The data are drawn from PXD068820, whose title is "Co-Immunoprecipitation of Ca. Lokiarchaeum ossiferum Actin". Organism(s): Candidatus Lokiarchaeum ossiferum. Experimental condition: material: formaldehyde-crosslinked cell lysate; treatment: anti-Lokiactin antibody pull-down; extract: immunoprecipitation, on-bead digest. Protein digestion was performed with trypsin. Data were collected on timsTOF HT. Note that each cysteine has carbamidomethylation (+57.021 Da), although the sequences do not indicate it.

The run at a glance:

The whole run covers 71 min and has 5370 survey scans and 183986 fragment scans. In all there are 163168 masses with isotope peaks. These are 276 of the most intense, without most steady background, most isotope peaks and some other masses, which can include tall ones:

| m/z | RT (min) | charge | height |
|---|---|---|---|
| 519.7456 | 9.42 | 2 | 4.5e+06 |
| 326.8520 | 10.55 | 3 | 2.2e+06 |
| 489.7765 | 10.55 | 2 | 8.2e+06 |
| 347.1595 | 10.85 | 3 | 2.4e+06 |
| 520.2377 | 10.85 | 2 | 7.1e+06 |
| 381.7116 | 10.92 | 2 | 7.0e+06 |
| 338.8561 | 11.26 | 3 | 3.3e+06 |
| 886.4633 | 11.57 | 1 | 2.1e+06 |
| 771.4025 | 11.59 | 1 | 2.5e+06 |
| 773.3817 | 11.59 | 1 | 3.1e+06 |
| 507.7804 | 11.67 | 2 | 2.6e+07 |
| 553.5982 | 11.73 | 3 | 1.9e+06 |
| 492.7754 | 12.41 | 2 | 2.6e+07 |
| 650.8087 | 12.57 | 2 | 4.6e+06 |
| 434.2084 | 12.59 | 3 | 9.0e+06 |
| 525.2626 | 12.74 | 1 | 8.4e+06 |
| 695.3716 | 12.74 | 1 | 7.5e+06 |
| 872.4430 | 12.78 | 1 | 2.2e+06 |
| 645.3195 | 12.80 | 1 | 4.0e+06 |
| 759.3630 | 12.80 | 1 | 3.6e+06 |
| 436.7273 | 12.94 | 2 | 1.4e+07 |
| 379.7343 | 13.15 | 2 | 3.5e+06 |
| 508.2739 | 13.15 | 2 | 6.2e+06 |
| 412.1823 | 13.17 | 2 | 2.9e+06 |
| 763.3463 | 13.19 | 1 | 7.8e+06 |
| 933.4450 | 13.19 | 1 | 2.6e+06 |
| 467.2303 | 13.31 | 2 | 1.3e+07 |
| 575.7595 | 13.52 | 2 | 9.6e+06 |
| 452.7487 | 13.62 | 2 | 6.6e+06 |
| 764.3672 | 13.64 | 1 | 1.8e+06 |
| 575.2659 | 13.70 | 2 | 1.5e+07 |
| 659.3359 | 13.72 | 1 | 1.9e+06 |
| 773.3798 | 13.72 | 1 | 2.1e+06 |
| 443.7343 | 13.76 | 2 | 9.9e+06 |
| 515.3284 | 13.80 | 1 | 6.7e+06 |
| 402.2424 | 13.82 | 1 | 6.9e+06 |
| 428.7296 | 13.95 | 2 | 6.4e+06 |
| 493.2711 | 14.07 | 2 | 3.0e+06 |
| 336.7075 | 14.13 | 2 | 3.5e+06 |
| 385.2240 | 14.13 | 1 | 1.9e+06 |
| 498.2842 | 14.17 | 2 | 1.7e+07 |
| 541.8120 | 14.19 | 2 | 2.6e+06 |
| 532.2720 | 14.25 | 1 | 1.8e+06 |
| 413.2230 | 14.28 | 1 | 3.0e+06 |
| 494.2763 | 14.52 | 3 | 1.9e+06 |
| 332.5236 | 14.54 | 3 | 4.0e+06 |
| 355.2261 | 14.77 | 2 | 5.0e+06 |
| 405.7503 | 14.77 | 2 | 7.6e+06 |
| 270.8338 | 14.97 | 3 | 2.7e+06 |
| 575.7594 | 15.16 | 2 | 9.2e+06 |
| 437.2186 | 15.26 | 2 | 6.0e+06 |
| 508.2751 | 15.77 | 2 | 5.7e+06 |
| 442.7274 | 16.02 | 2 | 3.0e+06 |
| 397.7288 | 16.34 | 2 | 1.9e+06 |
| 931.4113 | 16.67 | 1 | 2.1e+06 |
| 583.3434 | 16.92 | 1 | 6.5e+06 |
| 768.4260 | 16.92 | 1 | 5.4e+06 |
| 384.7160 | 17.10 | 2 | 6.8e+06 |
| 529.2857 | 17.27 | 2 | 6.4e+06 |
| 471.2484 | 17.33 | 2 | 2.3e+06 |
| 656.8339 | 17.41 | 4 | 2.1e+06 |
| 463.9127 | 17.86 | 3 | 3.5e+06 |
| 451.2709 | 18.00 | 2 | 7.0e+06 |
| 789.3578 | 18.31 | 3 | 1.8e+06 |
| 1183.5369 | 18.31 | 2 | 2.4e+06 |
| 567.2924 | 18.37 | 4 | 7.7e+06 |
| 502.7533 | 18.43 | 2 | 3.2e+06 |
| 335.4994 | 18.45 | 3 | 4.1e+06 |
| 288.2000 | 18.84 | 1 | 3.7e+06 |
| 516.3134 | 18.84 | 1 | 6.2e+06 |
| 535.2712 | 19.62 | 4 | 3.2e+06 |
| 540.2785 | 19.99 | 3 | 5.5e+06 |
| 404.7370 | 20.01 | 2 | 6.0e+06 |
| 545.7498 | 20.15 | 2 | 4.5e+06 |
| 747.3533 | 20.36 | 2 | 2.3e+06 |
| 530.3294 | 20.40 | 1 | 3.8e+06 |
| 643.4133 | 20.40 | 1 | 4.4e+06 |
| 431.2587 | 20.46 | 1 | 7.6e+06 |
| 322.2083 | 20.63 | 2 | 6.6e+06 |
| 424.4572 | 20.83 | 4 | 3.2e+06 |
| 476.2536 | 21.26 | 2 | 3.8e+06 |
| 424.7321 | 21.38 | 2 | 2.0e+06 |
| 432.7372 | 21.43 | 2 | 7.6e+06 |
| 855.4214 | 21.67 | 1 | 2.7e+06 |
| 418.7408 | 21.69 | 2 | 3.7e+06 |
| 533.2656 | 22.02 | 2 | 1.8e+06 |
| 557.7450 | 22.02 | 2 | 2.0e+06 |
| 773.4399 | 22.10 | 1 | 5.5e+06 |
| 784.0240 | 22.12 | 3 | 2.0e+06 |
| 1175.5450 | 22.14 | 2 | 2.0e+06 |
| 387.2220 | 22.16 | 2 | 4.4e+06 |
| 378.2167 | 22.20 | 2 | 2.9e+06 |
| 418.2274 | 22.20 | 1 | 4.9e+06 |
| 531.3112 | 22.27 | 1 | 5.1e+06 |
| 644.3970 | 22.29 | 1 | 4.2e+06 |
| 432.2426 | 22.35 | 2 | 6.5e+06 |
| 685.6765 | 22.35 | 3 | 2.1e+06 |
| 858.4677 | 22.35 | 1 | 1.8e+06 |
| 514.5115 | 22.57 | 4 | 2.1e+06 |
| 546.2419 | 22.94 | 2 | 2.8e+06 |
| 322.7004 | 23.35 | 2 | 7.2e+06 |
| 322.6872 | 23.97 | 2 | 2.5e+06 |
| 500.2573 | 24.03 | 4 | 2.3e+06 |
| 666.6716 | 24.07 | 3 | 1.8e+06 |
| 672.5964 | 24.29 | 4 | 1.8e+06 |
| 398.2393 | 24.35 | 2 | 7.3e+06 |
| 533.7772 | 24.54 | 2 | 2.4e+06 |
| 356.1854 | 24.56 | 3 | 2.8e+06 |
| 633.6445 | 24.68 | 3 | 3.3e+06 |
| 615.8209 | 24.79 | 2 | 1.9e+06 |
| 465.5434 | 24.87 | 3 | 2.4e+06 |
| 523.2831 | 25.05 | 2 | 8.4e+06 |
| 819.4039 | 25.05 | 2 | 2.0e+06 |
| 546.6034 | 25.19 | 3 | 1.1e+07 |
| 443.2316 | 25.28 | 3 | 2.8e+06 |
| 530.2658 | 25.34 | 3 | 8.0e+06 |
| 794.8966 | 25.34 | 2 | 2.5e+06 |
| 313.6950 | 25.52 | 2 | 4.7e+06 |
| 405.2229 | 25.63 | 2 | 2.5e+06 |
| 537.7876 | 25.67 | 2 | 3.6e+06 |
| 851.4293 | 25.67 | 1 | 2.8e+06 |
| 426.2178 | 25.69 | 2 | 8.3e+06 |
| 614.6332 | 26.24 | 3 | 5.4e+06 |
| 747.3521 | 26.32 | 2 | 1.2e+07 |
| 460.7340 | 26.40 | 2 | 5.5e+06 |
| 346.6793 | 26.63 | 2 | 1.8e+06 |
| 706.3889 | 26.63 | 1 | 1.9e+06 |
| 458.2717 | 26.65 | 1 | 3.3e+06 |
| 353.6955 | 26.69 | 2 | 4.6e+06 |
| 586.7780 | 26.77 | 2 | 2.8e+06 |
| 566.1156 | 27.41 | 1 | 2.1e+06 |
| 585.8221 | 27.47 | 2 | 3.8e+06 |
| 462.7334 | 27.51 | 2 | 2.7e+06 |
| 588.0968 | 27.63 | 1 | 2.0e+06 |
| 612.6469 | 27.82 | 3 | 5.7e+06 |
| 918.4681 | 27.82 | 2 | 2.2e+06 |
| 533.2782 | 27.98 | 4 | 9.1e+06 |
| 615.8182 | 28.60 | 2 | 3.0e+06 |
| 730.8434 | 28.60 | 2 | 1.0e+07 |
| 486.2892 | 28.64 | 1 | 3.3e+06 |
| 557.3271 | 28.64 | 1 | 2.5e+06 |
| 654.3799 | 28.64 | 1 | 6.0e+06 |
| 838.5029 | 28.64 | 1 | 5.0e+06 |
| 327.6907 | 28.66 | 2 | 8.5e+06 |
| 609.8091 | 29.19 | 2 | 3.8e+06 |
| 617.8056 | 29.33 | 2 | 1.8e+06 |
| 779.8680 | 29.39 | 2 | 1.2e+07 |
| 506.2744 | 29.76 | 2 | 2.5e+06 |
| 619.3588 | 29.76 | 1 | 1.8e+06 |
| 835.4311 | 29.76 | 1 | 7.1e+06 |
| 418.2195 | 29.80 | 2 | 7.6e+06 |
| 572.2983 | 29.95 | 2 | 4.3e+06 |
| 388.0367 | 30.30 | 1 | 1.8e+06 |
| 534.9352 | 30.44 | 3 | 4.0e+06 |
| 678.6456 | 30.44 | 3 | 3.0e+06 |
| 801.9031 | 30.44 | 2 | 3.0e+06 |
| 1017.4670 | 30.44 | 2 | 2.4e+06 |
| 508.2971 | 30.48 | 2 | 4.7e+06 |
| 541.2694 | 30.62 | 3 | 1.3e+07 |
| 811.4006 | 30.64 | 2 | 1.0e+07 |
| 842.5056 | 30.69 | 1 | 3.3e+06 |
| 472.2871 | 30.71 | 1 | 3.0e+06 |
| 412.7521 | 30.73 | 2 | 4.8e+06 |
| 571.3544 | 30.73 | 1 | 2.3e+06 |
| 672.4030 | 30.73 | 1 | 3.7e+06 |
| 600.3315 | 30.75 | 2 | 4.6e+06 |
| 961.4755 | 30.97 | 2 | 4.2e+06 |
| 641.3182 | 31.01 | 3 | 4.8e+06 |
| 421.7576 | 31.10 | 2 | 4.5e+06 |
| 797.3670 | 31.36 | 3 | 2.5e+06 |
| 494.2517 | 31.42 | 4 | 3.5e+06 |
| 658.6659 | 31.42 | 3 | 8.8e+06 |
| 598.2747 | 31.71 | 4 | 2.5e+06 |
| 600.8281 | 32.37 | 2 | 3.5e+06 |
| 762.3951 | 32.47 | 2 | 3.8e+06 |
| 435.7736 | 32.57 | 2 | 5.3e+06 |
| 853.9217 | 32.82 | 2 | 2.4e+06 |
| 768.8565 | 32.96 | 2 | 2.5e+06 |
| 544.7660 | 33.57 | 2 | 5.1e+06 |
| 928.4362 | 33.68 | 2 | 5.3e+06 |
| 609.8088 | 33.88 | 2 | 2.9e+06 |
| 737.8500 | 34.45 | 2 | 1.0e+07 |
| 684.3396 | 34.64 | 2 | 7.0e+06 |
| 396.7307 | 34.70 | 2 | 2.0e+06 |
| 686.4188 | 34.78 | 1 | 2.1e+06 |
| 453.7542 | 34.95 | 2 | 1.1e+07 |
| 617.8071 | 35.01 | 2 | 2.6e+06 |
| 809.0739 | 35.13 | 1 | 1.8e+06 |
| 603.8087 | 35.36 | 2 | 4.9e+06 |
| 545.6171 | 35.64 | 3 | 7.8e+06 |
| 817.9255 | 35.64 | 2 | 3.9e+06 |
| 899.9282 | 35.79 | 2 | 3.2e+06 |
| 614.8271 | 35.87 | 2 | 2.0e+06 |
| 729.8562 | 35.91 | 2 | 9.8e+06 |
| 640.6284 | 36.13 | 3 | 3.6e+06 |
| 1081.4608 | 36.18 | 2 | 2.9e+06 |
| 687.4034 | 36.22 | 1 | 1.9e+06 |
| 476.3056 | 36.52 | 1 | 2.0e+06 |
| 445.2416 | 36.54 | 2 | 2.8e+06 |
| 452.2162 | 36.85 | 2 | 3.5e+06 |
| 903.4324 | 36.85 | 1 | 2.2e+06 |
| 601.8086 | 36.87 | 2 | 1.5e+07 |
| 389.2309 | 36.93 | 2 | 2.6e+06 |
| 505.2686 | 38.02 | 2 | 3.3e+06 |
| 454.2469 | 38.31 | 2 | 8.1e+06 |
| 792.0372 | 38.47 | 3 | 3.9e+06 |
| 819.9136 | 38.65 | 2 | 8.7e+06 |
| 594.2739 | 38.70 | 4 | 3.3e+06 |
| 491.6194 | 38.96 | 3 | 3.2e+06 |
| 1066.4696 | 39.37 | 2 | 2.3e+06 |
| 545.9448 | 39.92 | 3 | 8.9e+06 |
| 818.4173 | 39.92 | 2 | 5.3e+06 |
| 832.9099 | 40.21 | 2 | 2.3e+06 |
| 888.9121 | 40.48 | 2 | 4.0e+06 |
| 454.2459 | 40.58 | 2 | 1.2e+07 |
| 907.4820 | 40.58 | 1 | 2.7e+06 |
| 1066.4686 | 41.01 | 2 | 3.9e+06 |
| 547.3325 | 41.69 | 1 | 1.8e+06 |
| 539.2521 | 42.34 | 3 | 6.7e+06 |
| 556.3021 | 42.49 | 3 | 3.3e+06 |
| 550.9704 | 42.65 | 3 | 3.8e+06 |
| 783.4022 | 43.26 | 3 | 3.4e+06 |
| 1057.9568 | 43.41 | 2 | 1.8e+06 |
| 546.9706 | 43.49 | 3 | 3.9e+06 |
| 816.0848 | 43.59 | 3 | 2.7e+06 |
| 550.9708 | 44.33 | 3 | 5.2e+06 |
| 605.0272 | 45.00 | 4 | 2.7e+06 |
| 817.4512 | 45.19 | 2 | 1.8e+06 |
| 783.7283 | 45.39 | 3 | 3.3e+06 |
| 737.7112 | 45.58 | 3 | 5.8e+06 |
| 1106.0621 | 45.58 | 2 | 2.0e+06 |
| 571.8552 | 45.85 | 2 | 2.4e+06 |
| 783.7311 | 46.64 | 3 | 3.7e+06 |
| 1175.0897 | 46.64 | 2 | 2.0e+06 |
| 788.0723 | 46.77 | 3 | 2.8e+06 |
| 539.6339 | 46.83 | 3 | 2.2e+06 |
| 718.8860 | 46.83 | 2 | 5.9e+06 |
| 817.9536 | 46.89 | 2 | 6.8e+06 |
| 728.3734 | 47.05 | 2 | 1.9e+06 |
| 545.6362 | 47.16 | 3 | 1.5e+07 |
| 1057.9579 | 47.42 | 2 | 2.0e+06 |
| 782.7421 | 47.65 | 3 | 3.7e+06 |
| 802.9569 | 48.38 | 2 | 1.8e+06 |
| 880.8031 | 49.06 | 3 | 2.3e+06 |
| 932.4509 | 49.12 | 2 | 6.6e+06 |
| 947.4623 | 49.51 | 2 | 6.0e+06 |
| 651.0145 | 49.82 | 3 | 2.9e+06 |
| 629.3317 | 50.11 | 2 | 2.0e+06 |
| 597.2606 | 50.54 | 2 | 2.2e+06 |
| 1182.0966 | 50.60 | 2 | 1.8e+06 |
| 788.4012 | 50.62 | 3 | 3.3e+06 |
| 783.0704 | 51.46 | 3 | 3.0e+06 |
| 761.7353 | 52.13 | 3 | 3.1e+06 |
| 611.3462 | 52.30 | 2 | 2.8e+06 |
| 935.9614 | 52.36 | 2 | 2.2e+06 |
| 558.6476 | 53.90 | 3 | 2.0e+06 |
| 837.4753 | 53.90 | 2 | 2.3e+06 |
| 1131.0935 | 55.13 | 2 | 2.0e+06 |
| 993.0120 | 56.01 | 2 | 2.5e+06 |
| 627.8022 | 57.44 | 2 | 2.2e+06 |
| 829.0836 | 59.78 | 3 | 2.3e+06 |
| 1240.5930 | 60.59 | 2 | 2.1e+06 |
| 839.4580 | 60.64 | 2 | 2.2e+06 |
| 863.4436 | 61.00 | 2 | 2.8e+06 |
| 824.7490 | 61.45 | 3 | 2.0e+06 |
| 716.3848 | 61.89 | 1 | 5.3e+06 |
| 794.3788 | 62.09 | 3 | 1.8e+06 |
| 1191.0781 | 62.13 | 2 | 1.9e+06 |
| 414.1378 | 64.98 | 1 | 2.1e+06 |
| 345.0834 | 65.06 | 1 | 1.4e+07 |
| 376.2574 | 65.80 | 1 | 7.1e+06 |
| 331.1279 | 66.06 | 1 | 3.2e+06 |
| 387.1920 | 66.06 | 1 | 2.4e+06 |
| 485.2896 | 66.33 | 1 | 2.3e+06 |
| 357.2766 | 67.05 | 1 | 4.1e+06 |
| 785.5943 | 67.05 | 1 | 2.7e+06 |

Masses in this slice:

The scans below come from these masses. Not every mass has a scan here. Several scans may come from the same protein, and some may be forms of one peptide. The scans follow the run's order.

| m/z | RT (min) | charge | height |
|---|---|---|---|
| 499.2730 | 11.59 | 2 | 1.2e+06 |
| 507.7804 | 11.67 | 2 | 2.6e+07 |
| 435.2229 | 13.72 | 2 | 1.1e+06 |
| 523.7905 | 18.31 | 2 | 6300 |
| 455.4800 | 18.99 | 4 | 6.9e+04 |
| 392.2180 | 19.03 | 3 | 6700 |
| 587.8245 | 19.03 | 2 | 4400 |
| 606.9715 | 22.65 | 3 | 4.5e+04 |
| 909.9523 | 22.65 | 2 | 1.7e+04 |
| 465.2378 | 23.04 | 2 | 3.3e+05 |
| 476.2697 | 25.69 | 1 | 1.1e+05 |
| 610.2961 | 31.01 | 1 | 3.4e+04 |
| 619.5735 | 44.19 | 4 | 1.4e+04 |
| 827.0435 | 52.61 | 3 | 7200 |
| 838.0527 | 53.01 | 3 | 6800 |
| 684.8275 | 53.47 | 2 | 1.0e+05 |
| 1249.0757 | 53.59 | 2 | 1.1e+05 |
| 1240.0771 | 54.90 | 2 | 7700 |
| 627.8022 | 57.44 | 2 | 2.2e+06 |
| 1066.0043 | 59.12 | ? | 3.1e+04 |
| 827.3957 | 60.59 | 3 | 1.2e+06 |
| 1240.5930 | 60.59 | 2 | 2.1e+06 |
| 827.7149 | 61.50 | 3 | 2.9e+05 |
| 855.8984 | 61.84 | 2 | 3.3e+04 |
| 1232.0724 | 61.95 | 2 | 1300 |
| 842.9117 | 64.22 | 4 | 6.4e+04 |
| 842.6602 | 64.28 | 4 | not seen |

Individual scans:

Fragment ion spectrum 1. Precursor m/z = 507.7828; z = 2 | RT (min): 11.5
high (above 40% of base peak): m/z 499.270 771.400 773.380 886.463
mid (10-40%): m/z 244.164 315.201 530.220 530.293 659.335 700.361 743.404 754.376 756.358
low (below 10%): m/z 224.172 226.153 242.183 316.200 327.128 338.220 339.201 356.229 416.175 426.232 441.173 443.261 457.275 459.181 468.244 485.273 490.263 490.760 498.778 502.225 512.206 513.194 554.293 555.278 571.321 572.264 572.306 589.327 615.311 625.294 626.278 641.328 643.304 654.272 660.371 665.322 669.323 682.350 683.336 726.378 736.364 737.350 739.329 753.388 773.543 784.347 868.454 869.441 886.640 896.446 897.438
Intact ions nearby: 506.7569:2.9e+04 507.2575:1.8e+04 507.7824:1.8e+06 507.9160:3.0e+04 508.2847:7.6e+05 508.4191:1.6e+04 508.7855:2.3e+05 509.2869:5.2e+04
Assigned peaks:
244.164,y2
315.201,y3
443.261,y4
530.293,y5
659.335,y6
773.380,y7
886.463,y8
242.183,b2
356.229,b3
485.273,b4
572.306,b5
700.361,b6
771.400,b7
868.454,b8
226.153,y2-H2O
426.232,y4-NH3
641.328,y6-H2O
756.358,y7-NH3
869.441,y8-NH3
224.172,b2-H2O
338.220,b3-H2O
339.201,b3-NH3
468.244,b4-NH3
554.293,b5-H2O
555.278,b5-NH3
682.350,b6-H2O
683.336,b6-NH3
753.388,b7-H2O
754.376,b7-NH3
457.275,a4
743.404,a7
498.778,parent-H2O²⁺
499.270,parent-NH3²⁺
416.175,int(ESQA)
459.181,int(NESQ)
Shortlist:
1. KLNESQAPK 99%

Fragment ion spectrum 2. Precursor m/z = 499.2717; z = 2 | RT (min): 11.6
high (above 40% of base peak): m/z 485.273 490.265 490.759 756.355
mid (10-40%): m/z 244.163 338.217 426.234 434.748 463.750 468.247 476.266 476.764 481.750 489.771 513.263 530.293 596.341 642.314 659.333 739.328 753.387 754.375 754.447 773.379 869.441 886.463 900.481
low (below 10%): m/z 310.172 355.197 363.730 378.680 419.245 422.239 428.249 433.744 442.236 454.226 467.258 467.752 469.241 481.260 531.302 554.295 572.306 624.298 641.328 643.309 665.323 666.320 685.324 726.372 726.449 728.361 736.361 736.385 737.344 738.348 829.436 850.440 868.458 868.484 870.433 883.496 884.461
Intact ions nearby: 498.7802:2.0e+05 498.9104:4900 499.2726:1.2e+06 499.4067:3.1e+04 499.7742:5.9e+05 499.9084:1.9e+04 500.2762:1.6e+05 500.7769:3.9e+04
Assigned peaks: none
Shortlist: no confident match

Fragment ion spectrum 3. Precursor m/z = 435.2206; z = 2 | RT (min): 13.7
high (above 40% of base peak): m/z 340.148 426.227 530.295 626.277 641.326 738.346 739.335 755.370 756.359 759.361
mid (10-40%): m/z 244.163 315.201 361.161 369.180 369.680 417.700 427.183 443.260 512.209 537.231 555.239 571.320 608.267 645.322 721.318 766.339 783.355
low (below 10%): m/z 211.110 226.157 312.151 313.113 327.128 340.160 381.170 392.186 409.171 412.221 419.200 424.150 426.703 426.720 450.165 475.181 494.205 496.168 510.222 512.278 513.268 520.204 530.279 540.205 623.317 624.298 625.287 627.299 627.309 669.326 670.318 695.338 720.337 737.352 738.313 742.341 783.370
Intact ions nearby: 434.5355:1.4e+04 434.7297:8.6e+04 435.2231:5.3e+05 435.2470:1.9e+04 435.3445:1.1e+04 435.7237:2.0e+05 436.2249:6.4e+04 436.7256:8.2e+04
Compared with scan 1, this peptide measures about 145.12 Da lighter. Shared peaks include scan 1's y2, y3, y4 and y5. Moved by the same mass: scan 1's b3 to 211.110 (b2 here), b4 to 340.148 (b3 here), b5 to 427.183 (b4 here), b6 to 555.239 (b5 here), b7 to 626.277 (b6 here).
Assigned peaks:
244.163,y2
315.201,y3
443.260,y4
530.295,y5
756.359,y7
211.110,b2
340.148,b3
427.183,b4
555.239,b5
626.277,b6
226.157,y2-H2O
426.227,y4-NH3
512.278,y5-H2O
513.268,y5-NH3
641.326,y6-H2O
738.346,y7-H2O
739.335,y7-NH3
369.680,y7-H2O²⁺
409.171,b4-H2O
537.231,b5-H2O
608.267,b6-H2O
312.151,a3
426.703,parent-NH3²⁺
Shortlist:
1. LN[Ammonia-loss]ESQAPK 70%
2. something else 30%

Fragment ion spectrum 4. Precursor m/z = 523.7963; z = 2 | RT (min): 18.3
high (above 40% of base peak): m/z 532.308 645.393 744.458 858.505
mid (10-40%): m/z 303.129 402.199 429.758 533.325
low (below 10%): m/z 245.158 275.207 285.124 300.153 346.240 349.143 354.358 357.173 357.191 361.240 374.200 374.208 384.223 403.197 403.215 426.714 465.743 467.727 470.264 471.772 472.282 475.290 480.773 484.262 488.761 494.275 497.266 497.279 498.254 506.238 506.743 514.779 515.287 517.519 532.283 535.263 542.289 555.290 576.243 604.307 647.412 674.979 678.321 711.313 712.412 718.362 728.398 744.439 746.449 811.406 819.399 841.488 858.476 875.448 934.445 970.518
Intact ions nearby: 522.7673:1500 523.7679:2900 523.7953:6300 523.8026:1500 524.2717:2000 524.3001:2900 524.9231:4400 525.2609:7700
Assigned peaks:
275.207,y2
346.240,y3
475.290,y4
532.308,y5
645.393,y6
744.458,y7
858.505,y8
429.758,y8²⁺
303.129,b3
402.199,b4
515.287,b5
841.488,y8-NH3
471.772,y9-NH3²⁺
497.266,b5-H2O
498.254,b5-NH3
300.153,int(LGE)
384.223,int(NVLG)
Shortlist:
1. STNVLGEAKK 99%

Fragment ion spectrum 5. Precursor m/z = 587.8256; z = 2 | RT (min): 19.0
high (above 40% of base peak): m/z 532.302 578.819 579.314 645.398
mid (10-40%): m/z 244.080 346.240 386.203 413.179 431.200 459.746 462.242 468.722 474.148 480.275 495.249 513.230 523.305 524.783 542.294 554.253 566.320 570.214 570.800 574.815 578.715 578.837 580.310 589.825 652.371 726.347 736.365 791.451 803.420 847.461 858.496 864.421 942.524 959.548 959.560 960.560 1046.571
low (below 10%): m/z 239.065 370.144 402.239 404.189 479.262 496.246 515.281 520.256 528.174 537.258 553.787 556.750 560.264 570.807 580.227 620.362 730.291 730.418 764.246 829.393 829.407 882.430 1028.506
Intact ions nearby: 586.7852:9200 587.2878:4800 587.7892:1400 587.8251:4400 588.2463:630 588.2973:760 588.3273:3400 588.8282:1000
Compared with scan 4, the neutral mass is about 128.06 Da heavier. Shared peaks include that scan's y3, y5, y6 and y8.
Assigned peaks:
346.240,y3
532.302,y5
645.398,y6
858.496,y8
959.548,y9
480.275,y9²⁺
1046.571,y10
829.407,b8
515.281,y5-NH3
942.524,y9-NH3
413.179,b4-H2O
513.230,b5-NH3
882.430,b9-H2O
578.819,parent-H2O²⁺
579.314,parent-NH3²⁺
386.203,int(GEAK)
Shortlist:
1. QSTNVLGEAKK 99%

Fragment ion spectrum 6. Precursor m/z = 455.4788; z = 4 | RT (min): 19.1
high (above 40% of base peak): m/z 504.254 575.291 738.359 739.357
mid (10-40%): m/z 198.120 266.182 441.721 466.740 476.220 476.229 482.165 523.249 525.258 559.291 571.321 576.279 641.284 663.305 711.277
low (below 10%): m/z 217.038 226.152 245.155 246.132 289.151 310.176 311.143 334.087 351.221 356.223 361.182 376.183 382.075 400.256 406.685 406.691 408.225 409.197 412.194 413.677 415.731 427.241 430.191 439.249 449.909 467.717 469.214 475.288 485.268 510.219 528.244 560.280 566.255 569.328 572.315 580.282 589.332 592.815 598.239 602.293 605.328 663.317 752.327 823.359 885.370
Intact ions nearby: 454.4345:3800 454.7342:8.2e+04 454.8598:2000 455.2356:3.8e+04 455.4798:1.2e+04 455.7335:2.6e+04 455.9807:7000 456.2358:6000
Against scan 1, this peptide measures about 804.34 Da heavier. The peaks in common include that scan's b3, b4 and b5.
Assigned peaks:
408.225,y3
523.249,y4
752.327,y6
823.359,y7
476.229,y8²⁺
560.280,y10²⁺
356.223,b3
485.268,b4
572.315,b5
467.717,y8-NH3²⁺
Shortlist:
1. KLNESQAPKADNN[Deamidated]FNK 55%
2. KLNESQAPKADN[Deamidated]NFNK 10%
3. KLNESQAPKADNNFN[Deamidated]K 5%
4. something else 30%

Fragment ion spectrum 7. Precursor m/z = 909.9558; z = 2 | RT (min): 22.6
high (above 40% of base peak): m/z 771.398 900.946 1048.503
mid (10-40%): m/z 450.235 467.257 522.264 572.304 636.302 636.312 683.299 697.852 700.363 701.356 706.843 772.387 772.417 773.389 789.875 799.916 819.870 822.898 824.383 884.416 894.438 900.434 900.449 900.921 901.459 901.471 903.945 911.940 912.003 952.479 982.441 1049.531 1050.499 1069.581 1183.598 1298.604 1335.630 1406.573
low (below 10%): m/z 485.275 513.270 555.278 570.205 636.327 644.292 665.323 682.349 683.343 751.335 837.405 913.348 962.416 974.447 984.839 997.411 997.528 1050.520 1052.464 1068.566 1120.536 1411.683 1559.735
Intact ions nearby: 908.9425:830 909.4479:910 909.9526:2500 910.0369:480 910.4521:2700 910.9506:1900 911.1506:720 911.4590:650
Assigned peaks: none
Shortlist: none found

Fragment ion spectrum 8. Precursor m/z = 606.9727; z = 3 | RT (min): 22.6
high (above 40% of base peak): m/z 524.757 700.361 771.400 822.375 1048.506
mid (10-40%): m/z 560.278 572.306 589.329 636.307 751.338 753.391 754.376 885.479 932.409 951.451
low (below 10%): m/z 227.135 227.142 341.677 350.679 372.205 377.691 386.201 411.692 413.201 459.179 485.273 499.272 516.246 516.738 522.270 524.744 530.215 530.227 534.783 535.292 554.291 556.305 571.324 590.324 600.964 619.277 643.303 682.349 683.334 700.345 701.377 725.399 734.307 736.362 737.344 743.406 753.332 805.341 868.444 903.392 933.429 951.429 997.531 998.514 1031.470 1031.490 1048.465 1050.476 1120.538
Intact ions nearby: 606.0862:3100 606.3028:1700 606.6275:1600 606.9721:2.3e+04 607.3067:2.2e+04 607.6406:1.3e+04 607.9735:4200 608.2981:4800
Assigned peaks: none
Shortlist: no peptide assigned

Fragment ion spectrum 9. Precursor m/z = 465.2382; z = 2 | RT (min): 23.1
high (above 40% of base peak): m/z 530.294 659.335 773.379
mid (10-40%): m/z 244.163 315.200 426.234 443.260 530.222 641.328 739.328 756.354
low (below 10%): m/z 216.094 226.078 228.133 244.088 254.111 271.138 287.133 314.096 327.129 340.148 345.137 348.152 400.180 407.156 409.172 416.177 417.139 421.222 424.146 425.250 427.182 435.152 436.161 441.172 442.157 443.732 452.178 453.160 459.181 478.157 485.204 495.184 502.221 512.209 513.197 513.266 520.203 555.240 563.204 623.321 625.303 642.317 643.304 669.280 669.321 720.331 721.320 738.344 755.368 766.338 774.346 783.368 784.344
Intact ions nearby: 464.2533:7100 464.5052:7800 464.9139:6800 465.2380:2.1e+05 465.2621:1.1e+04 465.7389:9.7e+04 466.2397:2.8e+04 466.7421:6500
Against scan 1, this peptide measures about 85.09 Da lighter. Recurring here: that scan's y2, y3, y4, y5, y6 and y7. Shifted by that mass: that scan's b3 to 271.138 (b2 here), b4 to 400.180 (b3 here), b8 to 783.368 (b7 here).
Assigned peaks:
244.163,y2
315.200,y3
443.260,y4
530.294,y5
659.335,y6
773.379,y7
271.138,b2
400.180,b3
783.368,b7
425.250,y4-H2O
426.234,y4-NH3
513.266,y5-NH3
641.328,y6-H2O
642.317,y6-NH3
755.368,y7-H2O
756.354,y7-NH3
254.111,b2-NH3
669.280,b6-NH3
766.338,b7-NH3
287.133,int(SQA)
327.129,int(ESQ-H2O)
345.137,int(ESQ)
416.177,int(ESQA)
459.181,int(NESQ)
Shortlist:
1. [Carbamyl]-LNESQAPK 75%
2. something else 25%

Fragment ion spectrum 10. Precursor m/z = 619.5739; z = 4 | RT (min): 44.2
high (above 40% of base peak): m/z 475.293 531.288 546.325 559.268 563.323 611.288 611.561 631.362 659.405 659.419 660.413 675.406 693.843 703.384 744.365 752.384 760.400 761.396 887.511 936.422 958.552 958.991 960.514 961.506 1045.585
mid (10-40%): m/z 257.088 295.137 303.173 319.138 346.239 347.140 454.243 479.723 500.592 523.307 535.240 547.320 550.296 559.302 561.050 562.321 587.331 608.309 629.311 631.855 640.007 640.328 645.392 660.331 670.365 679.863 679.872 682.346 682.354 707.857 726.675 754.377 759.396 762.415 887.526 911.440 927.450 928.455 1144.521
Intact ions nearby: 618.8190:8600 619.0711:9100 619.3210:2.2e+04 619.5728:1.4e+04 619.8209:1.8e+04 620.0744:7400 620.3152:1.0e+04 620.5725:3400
Assigned peaks:
346.239,y3
475.293,y4
546.325,y5
659.405,y6
887.526,y8
958.552,y9
1045.585,y10
523.307,y10²⁺
587.331,y11²⁺
319.138,b3
760.400,b7
608.309,b11²⁺
670.365,y13-H2O²⁺
629.311,b6-H2O
Shortlist:
1. NGFIQSLKDDPSQSAN[Deamidated]LLAEAKK 95%

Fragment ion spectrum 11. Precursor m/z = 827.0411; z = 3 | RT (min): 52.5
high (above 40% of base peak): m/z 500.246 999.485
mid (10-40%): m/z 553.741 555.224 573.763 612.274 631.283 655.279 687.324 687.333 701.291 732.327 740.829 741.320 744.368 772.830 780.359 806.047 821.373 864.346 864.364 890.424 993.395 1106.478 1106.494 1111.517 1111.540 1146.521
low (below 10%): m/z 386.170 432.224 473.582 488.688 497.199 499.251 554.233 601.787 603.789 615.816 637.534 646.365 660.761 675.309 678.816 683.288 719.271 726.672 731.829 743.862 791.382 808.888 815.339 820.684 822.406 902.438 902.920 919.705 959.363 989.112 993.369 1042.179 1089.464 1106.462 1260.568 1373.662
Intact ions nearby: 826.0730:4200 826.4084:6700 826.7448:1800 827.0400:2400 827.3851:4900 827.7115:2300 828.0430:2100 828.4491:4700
Assigned peaks:
432.224,y3
675.309,y5
902.438,y7
999.485,y8
500.246,y8²⁺
1146.521,y9
573.763,y9²⁺
1260.568,y10
1373.662,y11
687.324,y11²⁺
743.862,y12²⁺
1111.517,y18²⁺
386.170,b3
701.291,b6
864.346,b7
993.395,b8
1106.478,b9
678.816,y11-NH3²⁺
683.288,b6-H2O
1089.464,b9-NH3
821.373,parent-NH3³⁺
744.368,y12²⁺ isotope
Shortlist:
1. EQQN[Ammonia-loss]AFYEILNM[Oxidation]PNLNEEQR 60%
2. EQQ[Ammonia-loss]NAFYEILNM[Oxidation]PNLNEEQR 5%
3. something else 35%

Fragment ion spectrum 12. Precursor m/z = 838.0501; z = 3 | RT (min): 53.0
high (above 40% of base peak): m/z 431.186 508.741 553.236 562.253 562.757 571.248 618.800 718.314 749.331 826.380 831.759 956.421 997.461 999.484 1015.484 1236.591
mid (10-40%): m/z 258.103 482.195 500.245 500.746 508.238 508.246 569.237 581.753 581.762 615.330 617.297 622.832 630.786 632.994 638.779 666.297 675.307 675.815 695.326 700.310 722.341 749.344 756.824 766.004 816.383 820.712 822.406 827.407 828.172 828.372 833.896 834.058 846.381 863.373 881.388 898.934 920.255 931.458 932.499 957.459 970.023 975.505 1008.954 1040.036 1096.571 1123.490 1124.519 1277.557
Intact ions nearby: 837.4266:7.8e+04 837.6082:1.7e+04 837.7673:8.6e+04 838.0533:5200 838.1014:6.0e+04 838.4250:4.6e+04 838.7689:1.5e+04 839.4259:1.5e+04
Assigned peaks:
675.307,y5
1015.484,y8
508.246,y8²⁺
581.762,y9²⁺
638.779,y10²⁺
695.326,y11²⁺
816.383,y13²⁺
571.248,b5
718.314,b6
881.388,b7
1123.490,b9
1236.591,b10
997.461,y8-H2O
482.195,b4-H2O
553.236,b5-H2O
700.310,b6-H2O
863.373,b7-H2O
Shortlist:
1. EQQNAFYEILNM[Oxidation]P[Oxidation]NLNEEQR 40%
2. something else 60%

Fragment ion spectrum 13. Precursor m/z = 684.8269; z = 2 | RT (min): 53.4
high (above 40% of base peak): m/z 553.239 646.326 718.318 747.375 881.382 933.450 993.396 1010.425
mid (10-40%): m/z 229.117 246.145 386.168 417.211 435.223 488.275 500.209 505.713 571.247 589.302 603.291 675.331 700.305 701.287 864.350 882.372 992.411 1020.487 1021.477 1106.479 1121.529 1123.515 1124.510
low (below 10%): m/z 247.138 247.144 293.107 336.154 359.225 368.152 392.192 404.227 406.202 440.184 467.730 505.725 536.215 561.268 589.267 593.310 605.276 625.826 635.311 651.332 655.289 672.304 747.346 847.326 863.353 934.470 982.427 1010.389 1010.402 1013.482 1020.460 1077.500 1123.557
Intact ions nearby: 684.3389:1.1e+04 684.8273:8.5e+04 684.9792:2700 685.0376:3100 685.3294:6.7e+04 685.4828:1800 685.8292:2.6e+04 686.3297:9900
Assigned peaks:
246.145,y2
359.225,y3
488.275,y4
651.332,y5
386.168,b3
500.209,b4
571.247,b5
718.318,b6
881.382,b7
1010.425,b8
1123.515,b9
229.117,y2-NH3
368.152,b3-H2O
553.239,b5-H2O
700.305,b6-H2O
701.287,b6-NH3
864.350,b7-NH3
992.411,b8-H2O
993.396,b8-NH3
1106.479,b9-NH3
982.427,a8
406.202,int(YEI)
440.184,int(FYE)
1124.510,b9 isotope
Shortlist:
1. EQQNAFYEILN 95%

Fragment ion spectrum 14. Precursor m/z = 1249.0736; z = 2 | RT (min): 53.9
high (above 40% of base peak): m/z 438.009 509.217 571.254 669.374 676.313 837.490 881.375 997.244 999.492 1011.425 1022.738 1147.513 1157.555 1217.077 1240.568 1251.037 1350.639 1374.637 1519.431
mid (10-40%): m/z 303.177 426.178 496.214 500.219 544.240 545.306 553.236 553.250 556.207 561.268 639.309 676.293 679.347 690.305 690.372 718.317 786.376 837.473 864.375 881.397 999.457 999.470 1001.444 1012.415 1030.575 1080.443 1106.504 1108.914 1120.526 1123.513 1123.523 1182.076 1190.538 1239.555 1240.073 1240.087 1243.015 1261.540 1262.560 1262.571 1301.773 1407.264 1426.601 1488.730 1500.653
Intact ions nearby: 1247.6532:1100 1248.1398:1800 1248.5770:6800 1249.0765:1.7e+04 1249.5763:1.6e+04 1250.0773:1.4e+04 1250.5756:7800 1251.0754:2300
Relative to scan 13, this peptide measures about 1128.49 Da heavier. Shared peaks include scan 13's b4, b5, b6, b7 and b9. Moved by the same mass: scan 13's y2 to 1374.637 (y11 here).
Assigned peaks:
303.177,y2
561.268,y4
676.293,y5
1147.513,y9
1261.540,y10
1374.637,y11
999.470,y16²⁺
1120.526,y18²⁺
500.219,b4
571.254,b5
718.317,b6
881.375,b7
1123.513,b9
1350.639,b11
544.240,y4-NH3
553.236,b5-H2O
1106.504,b9-NH3
1217.077,parent-CH4SO²⁺
1240.073,parent-H2O²⁺
1240.568,parent-NH3²⁺
Shortlist:
1. EQQNAFYEILNM[Oxidation]PNLN[Deamidated]EEQR 65%
2. EQQNAFYEILNMP[Oxidation]NLN[Deamidated]EEQR 20%
3. EQQNAFYEILN[Deamidated]M[Oxidation]PNLNEEQR 10%

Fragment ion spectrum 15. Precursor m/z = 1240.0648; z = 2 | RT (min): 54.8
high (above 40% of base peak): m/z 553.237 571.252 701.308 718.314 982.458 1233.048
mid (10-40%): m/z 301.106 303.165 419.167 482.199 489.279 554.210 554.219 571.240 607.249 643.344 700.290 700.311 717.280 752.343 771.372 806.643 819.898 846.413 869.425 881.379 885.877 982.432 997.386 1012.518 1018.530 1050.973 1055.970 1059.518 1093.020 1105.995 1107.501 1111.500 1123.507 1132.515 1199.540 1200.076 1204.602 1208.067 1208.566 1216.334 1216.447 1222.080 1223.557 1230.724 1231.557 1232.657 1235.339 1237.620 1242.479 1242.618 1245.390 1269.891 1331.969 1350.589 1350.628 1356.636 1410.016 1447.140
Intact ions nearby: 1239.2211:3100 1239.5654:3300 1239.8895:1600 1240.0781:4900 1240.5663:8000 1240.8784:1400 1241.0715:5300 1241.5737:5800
Assigned peaks:
771.372,y6
982.458,y8
1356.636,y11
1111.500,y18²⁺
571.252,b5
718.314,b6
881.379,b7
1123.507,b9
1350.628,b11
482.199,b4-H2O
553.237,b5-H2O
554.219,b5-NH3
700.311,b6-H2O
1208.067,parent-CH4SO²⁺
1231.557,parent-NH3²⁺
1208.566,parent-CH4SO²⁺ isotope
Shortlist:
1. EQQNAFYEILNM[Oxidation]PNLN[Ammonia-loss]EEQR 20%
2. EQQNAFYEILNM[Oxidation]PNLNEEQ[Ammonia-loss]R 10%
3. EQQNAFYEILNM[Oxidation]PN[Ammonia-loss]LNEEQR 5%
4. something else 65%

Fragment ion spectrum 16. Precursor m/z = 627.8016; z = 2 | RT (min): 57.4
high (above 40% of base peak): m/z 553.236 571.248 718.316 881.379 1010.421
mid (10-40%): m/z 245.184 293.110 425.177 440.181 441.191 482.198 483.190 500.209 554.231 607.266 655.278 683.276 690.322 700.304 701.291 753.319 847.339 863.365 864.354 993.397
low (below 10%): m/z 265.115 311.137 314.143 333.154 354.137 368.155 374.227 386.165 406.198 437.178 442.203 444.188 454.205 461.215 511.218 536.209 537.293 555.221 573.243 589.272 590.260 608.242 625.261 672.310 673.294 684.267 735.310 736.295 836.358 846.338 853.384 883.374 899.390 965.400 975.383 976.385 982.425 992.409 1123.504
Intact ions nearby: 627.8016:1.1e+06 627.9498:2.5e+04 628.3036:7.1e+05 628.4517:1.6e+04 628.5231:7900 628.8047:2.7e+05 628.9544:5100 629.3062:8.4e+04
Against scan 13, this peptide measures about 114.05 Da lighter. The peaks in common include scan 13's b3, b4, b5, b6, b7, b8 and b9. Moved by the same mass: scan 13's y4 to 374.227 (y3 here), y5 to 537.293 (y4 here).
Assigned peaks:
245.184,y2
374.227,y3
537.293,y4
386.165,b3
500.209,b4
571.248,b5
718.316,b6
881.379,b7
1010.421,b8
1123.504,b9
368.155,b3-H2O
482.198,b4-H2O
553.236,b5-H2O
700.304,b6-H2O
701.291,b6-NH3
863.365,b7-H2O
864.354,b7-NH3
992.409,b8-H2O
993.397,b8-NH3
690.322,a6
853.384,a7
982.425,a8
293.110,int(YE)
311.137,int(FY)
333.154,int(NAF)
406.198,int(YEI)
440.181,int(FYE)
442.203,int(QQNA)
461.215,int(QNAF)
511.218,int(AFYE)
Shortlist:
1. EQQNAFYEIL 95%

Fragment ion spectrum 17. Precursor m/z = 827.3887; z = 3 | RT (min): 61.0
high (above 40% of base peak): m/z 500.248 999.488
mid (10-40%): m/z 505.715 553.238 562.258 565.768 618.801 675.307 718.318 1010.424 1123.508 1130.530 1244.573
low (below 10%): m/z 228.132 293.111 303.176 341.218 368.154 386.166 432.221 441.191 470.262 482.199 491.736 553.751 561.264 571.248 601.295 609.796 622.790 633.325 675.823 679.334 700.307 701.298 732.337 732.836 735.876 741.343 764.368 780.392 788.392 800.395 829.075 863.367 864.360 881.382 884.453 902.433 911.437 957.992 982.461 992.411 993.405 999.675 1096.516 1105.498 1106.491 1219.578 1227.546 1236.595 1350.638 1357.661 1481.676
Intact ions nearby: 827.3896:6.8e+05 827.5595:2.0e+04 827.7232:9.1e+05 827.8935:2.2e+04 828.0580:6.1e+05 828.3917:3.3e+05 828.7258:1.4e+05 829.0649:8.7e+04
Relative to scan 13, the neutral mass is about 1111.51 Da heavier. Shared peaks include scan 13's b3, b5, b6, b7, b8 and b9. Moved by the same mass: that scan's y2 to 1357.661 (y11 here).
Assigned peaks:
303.176,y2
432.221,y3
561.264,y4
675.307,y5
788.392,y6
902.433,y7
999.488,y8
500.248,y8²⁺
1130.530,y9
565.768,y9²⁺
1244.573,y10
622.790,y10²⁺
1357.661,y11
679.334,y11²⁺
735.876,y12²⁺
800.395,y13²⁺
386.166,b3
571.248,b5
718.318,b6
881.382,b7
1010.424,b8
1123.508,b9
1236.595,b10
1350.638,b11
1481.676,b12
982.461,y8-NH3
491.736,y8-NH3²⁺
1227.546,y10-NH3
368.154,b3-H2O
482.199,b4-H2O
553.238,b5-H2O
700.307,b6-H2O
863.367,b7-H2O
864.360,b7-NH3
992.411,b8-H2O
993.405,b8-NH3
1105.498,b9-H2O
1106.491,b9-NH3
341.218,int(ILN)
470.262,int(EILN)
Shortlist:
1. EQQNAFYEILNMPNLNEEQR 99%

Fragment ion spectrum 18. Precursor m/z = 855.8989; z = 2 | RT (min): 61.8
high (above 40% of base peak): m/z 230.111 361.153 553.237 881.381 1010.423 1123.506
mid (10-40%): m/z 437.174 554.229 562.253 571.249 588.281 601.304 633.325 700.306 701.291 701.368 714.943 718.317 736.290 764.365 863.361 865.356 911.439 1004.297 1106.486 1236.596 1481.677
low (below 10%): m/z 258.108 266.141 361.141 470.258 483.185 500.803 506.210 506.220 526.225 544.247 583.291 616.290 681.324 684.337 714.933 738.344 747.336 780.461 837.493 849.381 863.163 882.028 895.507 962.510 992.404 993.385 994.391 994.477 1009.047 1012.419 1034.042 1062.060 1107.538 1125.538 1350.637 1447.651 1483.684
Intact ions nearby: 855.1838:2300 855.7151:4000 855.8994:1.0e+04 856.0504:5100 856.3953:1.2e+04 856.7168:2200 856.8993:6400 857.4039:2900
Relative to scan 13, this peptide measures about 342.14 Da heavier. Shared peaks include that scan's b5, b6, b7, b8 and b9. Moved by the same mass: scan 13's y2 to 588.281 (y5 here), y3 to 701.368 (y6 here).
Assigned peaks:
230.111,y2
361.153,y3
588.281,y5
701.368,y6
258.108,b2
571.249,b5
718.317,b6
881.381,b7
1010.423,b8
1123.506,b9
1236.596,b10
1350.637,b11
1481.677,b12
684.337,y6-NH3
483.185,b4-NH3
553.237,b5-H2O
700.306,b6-H2O
701.291,b6-NH3
863.361,b7-H2O
992.404,b8-H2O
1106.486,b9-NH3
470.258,int(EILN)
Shortlist:
1. EQQNAFYEILNMPN 95%

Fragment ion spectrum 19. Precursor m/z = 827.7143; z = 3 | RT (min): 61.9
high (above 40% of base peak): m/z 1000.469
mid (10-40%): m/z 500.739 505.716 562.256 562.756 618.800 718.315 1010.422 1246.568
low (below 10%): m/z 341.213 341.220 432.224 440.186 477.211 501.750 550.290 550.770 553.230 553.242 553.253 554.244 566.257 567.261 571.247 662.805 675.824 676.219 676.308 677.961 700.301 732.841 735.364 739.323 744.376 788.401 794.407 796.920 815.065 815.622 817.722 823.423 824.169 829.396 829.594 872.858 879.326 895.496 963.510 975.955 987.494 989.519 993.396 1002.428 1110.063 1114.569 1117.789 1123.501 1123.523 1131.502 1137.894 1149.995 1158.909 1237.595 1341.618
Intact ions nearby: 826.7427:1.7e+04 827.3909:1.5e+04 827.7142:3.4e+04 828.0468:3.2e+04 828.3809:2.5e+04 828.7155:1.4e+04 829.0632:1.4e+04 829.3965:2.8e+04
Compared with scan 17, this peptide measures about 0.98 Da heavier. The peaks in common include that scan's b5, b6, b8, b9, y3 and y6. Shifted by that mass, divided by the ion's charge: scan 17's y8 to 1000.469, y8²⁺ to 500.739, y9 to 1131.502, y9²⁺ to 566.257.
Assigned peaks:
432.224,y3
788.401,y6
1000.469,y8
500.739,y8²⁺
1131.502,y9
566.257,y9²⁺
571.247,b5
718.315,b6
1010.422,b8
1123.501,b9
1341.618,y11-NH3
553.242,b5-H2O
700.301,b6-H2O
993.396,b8-NH3
341.220,int(ILN)
Shortlist:
1. EQQNAFYEILNMPN[Deamidated]LNEEQR 70%
2. EQQNAFYEILNMPNLN[Deamidated]EEQR 15%
3. something else 15%

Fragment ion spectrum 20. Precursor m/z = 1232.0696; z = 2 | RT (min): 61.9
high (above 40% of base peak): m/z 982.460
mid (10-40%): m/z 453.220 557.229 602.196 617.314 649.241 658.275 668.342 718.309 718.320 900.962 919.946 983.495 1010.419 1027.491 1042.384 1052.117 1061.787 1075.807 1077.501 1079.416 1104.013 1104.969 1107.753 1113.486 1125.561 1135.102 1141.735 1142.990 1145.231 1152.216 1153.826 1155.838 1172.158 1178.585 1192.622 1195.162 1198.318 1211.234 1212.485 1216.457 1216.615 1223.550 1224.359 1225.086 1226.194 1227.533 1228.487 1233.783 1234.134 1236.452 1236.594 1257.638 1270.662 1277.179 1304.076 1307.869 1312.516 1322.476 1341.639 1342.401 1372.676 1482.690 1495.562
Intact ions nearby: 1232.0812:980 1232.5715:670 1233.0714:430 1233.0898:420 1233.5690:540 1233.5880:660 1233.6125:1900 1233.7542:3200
Assigned peaks:
658.275,y5
982.460,y8
1113.486,y9
1227.533,y10
718.320,b6
1010.419,b8
1236.594,b10
1223.550,parent-NH3²⁺
Shortlist:
1. EQQNAFYEILNMPNLN[Ammonia-loss]EEQR 25%
2. EQQNAFYEILNMPNLNEEQ[Ammonia-loss]R 10%
3. something else 65%

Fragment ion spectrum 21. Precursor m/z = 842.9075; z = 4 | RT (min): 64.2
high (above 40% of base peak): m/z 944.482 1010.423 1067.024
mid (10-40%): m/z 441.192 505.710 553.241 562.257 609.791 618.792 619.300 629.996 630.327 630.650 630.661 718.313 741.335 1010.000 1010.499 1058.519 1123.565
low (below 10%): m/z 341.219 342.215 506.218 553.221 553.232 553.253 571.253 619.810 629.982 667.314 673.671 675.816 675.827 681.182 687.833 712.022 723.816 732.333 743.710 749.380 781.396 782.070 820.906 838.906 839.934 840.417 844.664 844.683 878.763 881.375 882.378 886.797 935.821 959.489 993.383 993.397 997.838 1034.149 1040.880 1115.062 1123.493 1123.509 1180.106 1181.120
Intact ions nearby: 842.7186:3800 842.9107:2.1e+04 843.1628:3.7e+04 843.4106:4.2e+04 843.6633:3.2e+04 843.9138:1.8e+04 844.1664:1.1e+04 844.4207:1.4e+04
Against scan 17, this peptide measures about 888.46 Da heavier. Shared peaks include scan 17's b5, b6, b7, b8 and b9. Shifted by that mass, divided by the ion's charge: that scan's y8²⁺ to 944.482 (y16²⁺ here), y9²⁺ to 1010.000 (y17²⁺ here), y10²⁺ to 1067.024 (y18²⁺ here), y11²⁺ to 1123.565 (y19²⁺ here), y12²⁺ to 1180.106 (y20²⁺ here).
Assigned peaks:
944.482,y16²⁺
629.996,y16³⁺
1010.000,y17²⁺
673.671,y17³⁺
1067.024,y18²⁺
1123.565,y19²⁺
749.380,y19³⁺
1180.106,y20²⁺
571.253,b5
718.313,b6
881.375,b7
1010.423,b8
1123.509,b9
1058.519,y18-NH3²⁺
1115.062,y19-NH3²⁺
553.241,b5-H2O
993.397,b8-NH3
341.219,int(ILN)
630.327,y16³⁺ isotope
630.661,y16³⁺ 2nd isotope
1010.499,y17²⁺ isotope
Shortlist:
1. EQQNAFYEILNMPNLNEEQRN[Deamidated]GFIQSLK 55%
2. EQQNAFYEILNMPN[Deamidated]LNEEQRNGFIQSLK 10%
3. EQQNAFYEILNMPNLN[Deamidated]EEQRNGFIQSLK 10%
4. EQQNAFYEILNMPNLNEEQRNGFIQ[Deamidated]SLK 5%
5. something else 20%

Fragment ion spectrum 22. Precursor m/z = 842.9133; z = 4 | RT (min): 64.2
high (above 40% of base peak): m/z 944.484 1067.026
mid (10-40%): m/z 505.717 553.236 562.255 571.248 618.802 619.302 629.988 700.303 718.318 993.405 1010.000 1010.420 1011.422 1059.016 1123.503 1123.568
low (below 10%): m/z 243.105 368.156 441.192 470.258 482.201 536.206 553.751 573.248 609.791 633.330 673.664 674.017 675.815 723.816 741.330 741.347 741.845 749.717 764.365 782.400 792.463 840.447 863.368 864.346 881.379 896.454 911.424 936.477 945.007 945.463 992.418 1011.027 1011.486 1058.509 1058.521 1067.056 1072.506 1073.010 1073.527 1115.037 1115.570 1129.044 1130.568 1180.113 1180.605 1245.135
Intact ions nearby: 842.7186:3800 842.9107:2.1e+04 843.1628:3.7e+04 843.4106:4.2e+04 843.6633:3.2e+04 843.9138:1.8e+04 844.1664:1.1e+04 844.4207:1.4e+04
Compared with scan 17, the neutral mass is about 888.48 Da heavier. The peaks in common include that scan's b5, b6, b7, b8 and b9. Moved by the same mass, divided by the ion's charge: scan 17's y8²⁺ to 944.484 (y16²⁺ here), y9²⁺ to 1010.000 (y17²⁺ here), y10²⁺ to 1067.026 (y18²⁺ here), y11²⁺ to 1123.568 (y19²⁺ here), y12²⁺ to 1180.113 (y20²⁺ here).
Assigned peaks:
792.463,y7
782.400,y13²⁺
944.484,y16²⁺
629.988,y16³⁺
1010.000,y17²⁺
673.664,y17³⁺
1067.026,y18²⁺
1123.568,y19²⁺
1180.113,y20²⁺
571.248,b5
718.318,b6
881.379,b7
1010.420,b8
1123.503,b9
1058.509,y18-NH3²⁺
1115.037,y19-NH3²⁺
368.156,b3-H2O
482.201,b4-H2O
553.236,b5-H2O
700.303,b6-H2O
863.368,b7-H2O
864.346,b7-NH3
992.418,b8-H2O
993.405,b8-NH3
470.258,int(EILN)
1011.422,b8 isotope
1180.605,y20²⁺ isotope
Shortlist:
1. EQQNAFYEILNMPNLNEEQRN[Deamidated]GFIQSLK 70%
2. EQQNAFYEILNMPNLN[Deamidated]EEQRNGFIQSLK 10%
3. something else 20%

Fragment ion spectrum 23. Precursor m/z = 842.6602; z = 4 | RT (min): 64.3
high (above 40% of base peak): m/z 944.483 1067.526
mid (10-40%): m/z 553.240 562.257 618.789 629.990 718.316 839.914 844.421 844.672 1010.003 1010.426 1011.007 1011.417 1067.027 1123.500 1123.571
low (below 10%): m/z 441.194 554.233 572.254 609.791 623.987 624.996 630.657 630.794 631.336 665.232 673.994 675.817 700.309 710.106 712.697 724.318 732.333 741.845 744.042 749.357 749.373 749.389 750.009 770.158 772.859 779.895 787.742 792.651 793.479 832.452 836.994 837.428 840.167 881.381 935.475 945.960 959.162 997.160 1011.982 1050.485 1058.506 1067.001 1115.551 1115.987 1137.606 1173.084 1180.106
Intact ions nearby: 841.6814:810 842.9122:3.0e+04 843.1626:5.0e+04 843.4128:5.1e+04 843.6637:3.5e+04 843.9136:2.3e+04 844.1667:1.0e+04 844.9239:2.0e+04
Relative to scan 17, the neutral mass is about 887.47 Da heavier. Shared peaks include scan 17's b6, b7, b8 and b9.
Assigned peaks:
718.316,b6
881.381,b7
1010.426,b8
1123.500,b9
935.475,y16-NH3²⁺
553.240,b5-H2O
700.309,b6-H2O
Shortlist:
1. EQQNAFYEILNMPNLNEEQRNGFIQSLK 60%
2. something else 40%

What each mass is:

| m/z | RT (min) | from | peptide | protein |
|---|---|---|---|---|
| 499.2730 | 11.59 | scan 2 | unlabelled | - |
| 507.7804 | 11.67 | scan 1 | KLNESQAPK | spa of Staphylococcus aureus, a contaminant |
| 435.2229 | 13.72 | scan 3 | LN[Ammonia-loss]ESQAPK (uncertain) | spa of Staphylococcus aureus, a contaminant, if the peptide is right |
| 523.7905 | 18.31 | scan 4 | STNVLGEAKK | spa of Staphylococcus aureus, a contaminant |
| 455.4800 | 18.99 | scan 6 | KLNESQAPKADNN[Deamidated]FNK (uncertain) | spa of Staphylococcus aureus, a contaminant, if the peptide is right |
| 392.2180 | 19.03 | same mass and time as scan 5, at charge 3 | QSTNVLGEAKK | spa of Staphylococcus aureus, a contaminant |
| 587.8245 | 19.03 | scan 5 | QSTNVLGEAKK | spa of Staphylococcus aureus, a contaminant |
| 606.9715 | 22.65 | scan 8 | unlabelled | - |
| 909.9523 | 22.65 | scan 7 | unlabelled | - |
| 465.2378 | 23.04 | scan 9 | [Carbamyl]-LNESQAPK (uncertain) | spa of Staphylococcus aureus, a contaminant, if the peptide is right |
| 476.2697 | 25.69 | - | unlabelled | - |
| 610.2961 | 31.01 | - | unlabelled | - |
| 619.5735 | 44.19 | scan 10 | NGFIQSLKDDPSQSAN[Deamidated]LLAEAKK | spa of Staphylococcus aureus, a contaminant |
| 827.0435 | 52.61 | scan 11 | EQQN[Ammonia-loss]AFYEILNM[Oxidation]PNLNEEQR (uncertain) | spa of Staphylococcus aureus, a contaminant, if the peptide is right |
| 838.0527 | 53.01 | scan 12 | EQQNAFYEILNM[Oxidation]P[Oxidation]NLNEEQR (only a guess) | spa of Staphylococcus aureus, a contaminant, if the peptide is right |
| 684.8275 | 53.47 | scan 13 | EQQNAFYEILN | spa of Staphylococcus aureus, a contaminant |
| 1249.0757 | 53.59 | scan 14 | EQQNAFYEILNM[Oxidation]PNLN[Deamidated]EEQR (site uncertain) | spa of Staphylococcus aureus, a contaminant |
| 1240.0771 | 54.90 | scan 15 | EQQNAFYEILNM[Oxidation]PNLN[Ammonia-loss]EEQR (only a guess) | spa of Staphylococcus aureus, a contaminant, if the peptide is right |
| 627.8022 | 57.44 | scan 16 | EQQNAFYEIL | spa of Staphylococcus aureus, a contaminant |
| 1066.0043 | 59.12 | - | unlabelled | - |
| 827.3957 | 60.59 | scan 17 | EQQNAFYEILNMPNLNEEQR | spa of Staphylococcus aureus, a contaminant |
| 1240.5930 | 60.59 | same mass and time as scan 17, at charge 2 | EQQNAFYEILNMPNLNEEQR | spa of Staphylococcus aureus, a contaminant |
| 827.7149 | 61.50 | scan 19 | EQQNAFYEILNMPN[Deamidated]LNEEQR (site uncertain) | spa of Staphylococcus aureus, a contaminant |
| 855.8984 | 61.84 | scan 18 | EQQNAFYEILNMPN | spa of Staphylococcus aureus, a contaminant |
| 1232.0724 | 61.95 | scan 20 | EQQNAFYEILNMPNLN[Ammonia-loss]EEQR (only a guess) | spa of Staphylococcus aureus, a contaminant, if the peptide is right |
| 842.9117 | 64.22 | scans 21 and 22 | EQQNAFYEILNMPNLNEEQRN[Deamidated]GFIQSLK (uncertain) | spa of Staphylococcus aureus, a contaminant, if the peptide is right |
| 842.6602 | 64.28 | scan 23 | EQQNAFYEILNMPNLNEEQRNGFIQSLK (uncertain) | spa of Staphylococcus aureus, a contaminant, if the peptide is right |

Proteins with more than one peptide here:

- Scans 1, 4, 5, 10, 13, 14, 16, 17, 18 and 19: 8 peptides of Immunoglobulin G-binding protein A (spa, P38507, Staphylococcus aureus), a common contaminant. These scans cover residues 135-153 and 161-203 of its 508 residues. Scans 3, 6, 9, 11, 12, 15, 20, 21, 22 and 23 may belong here too.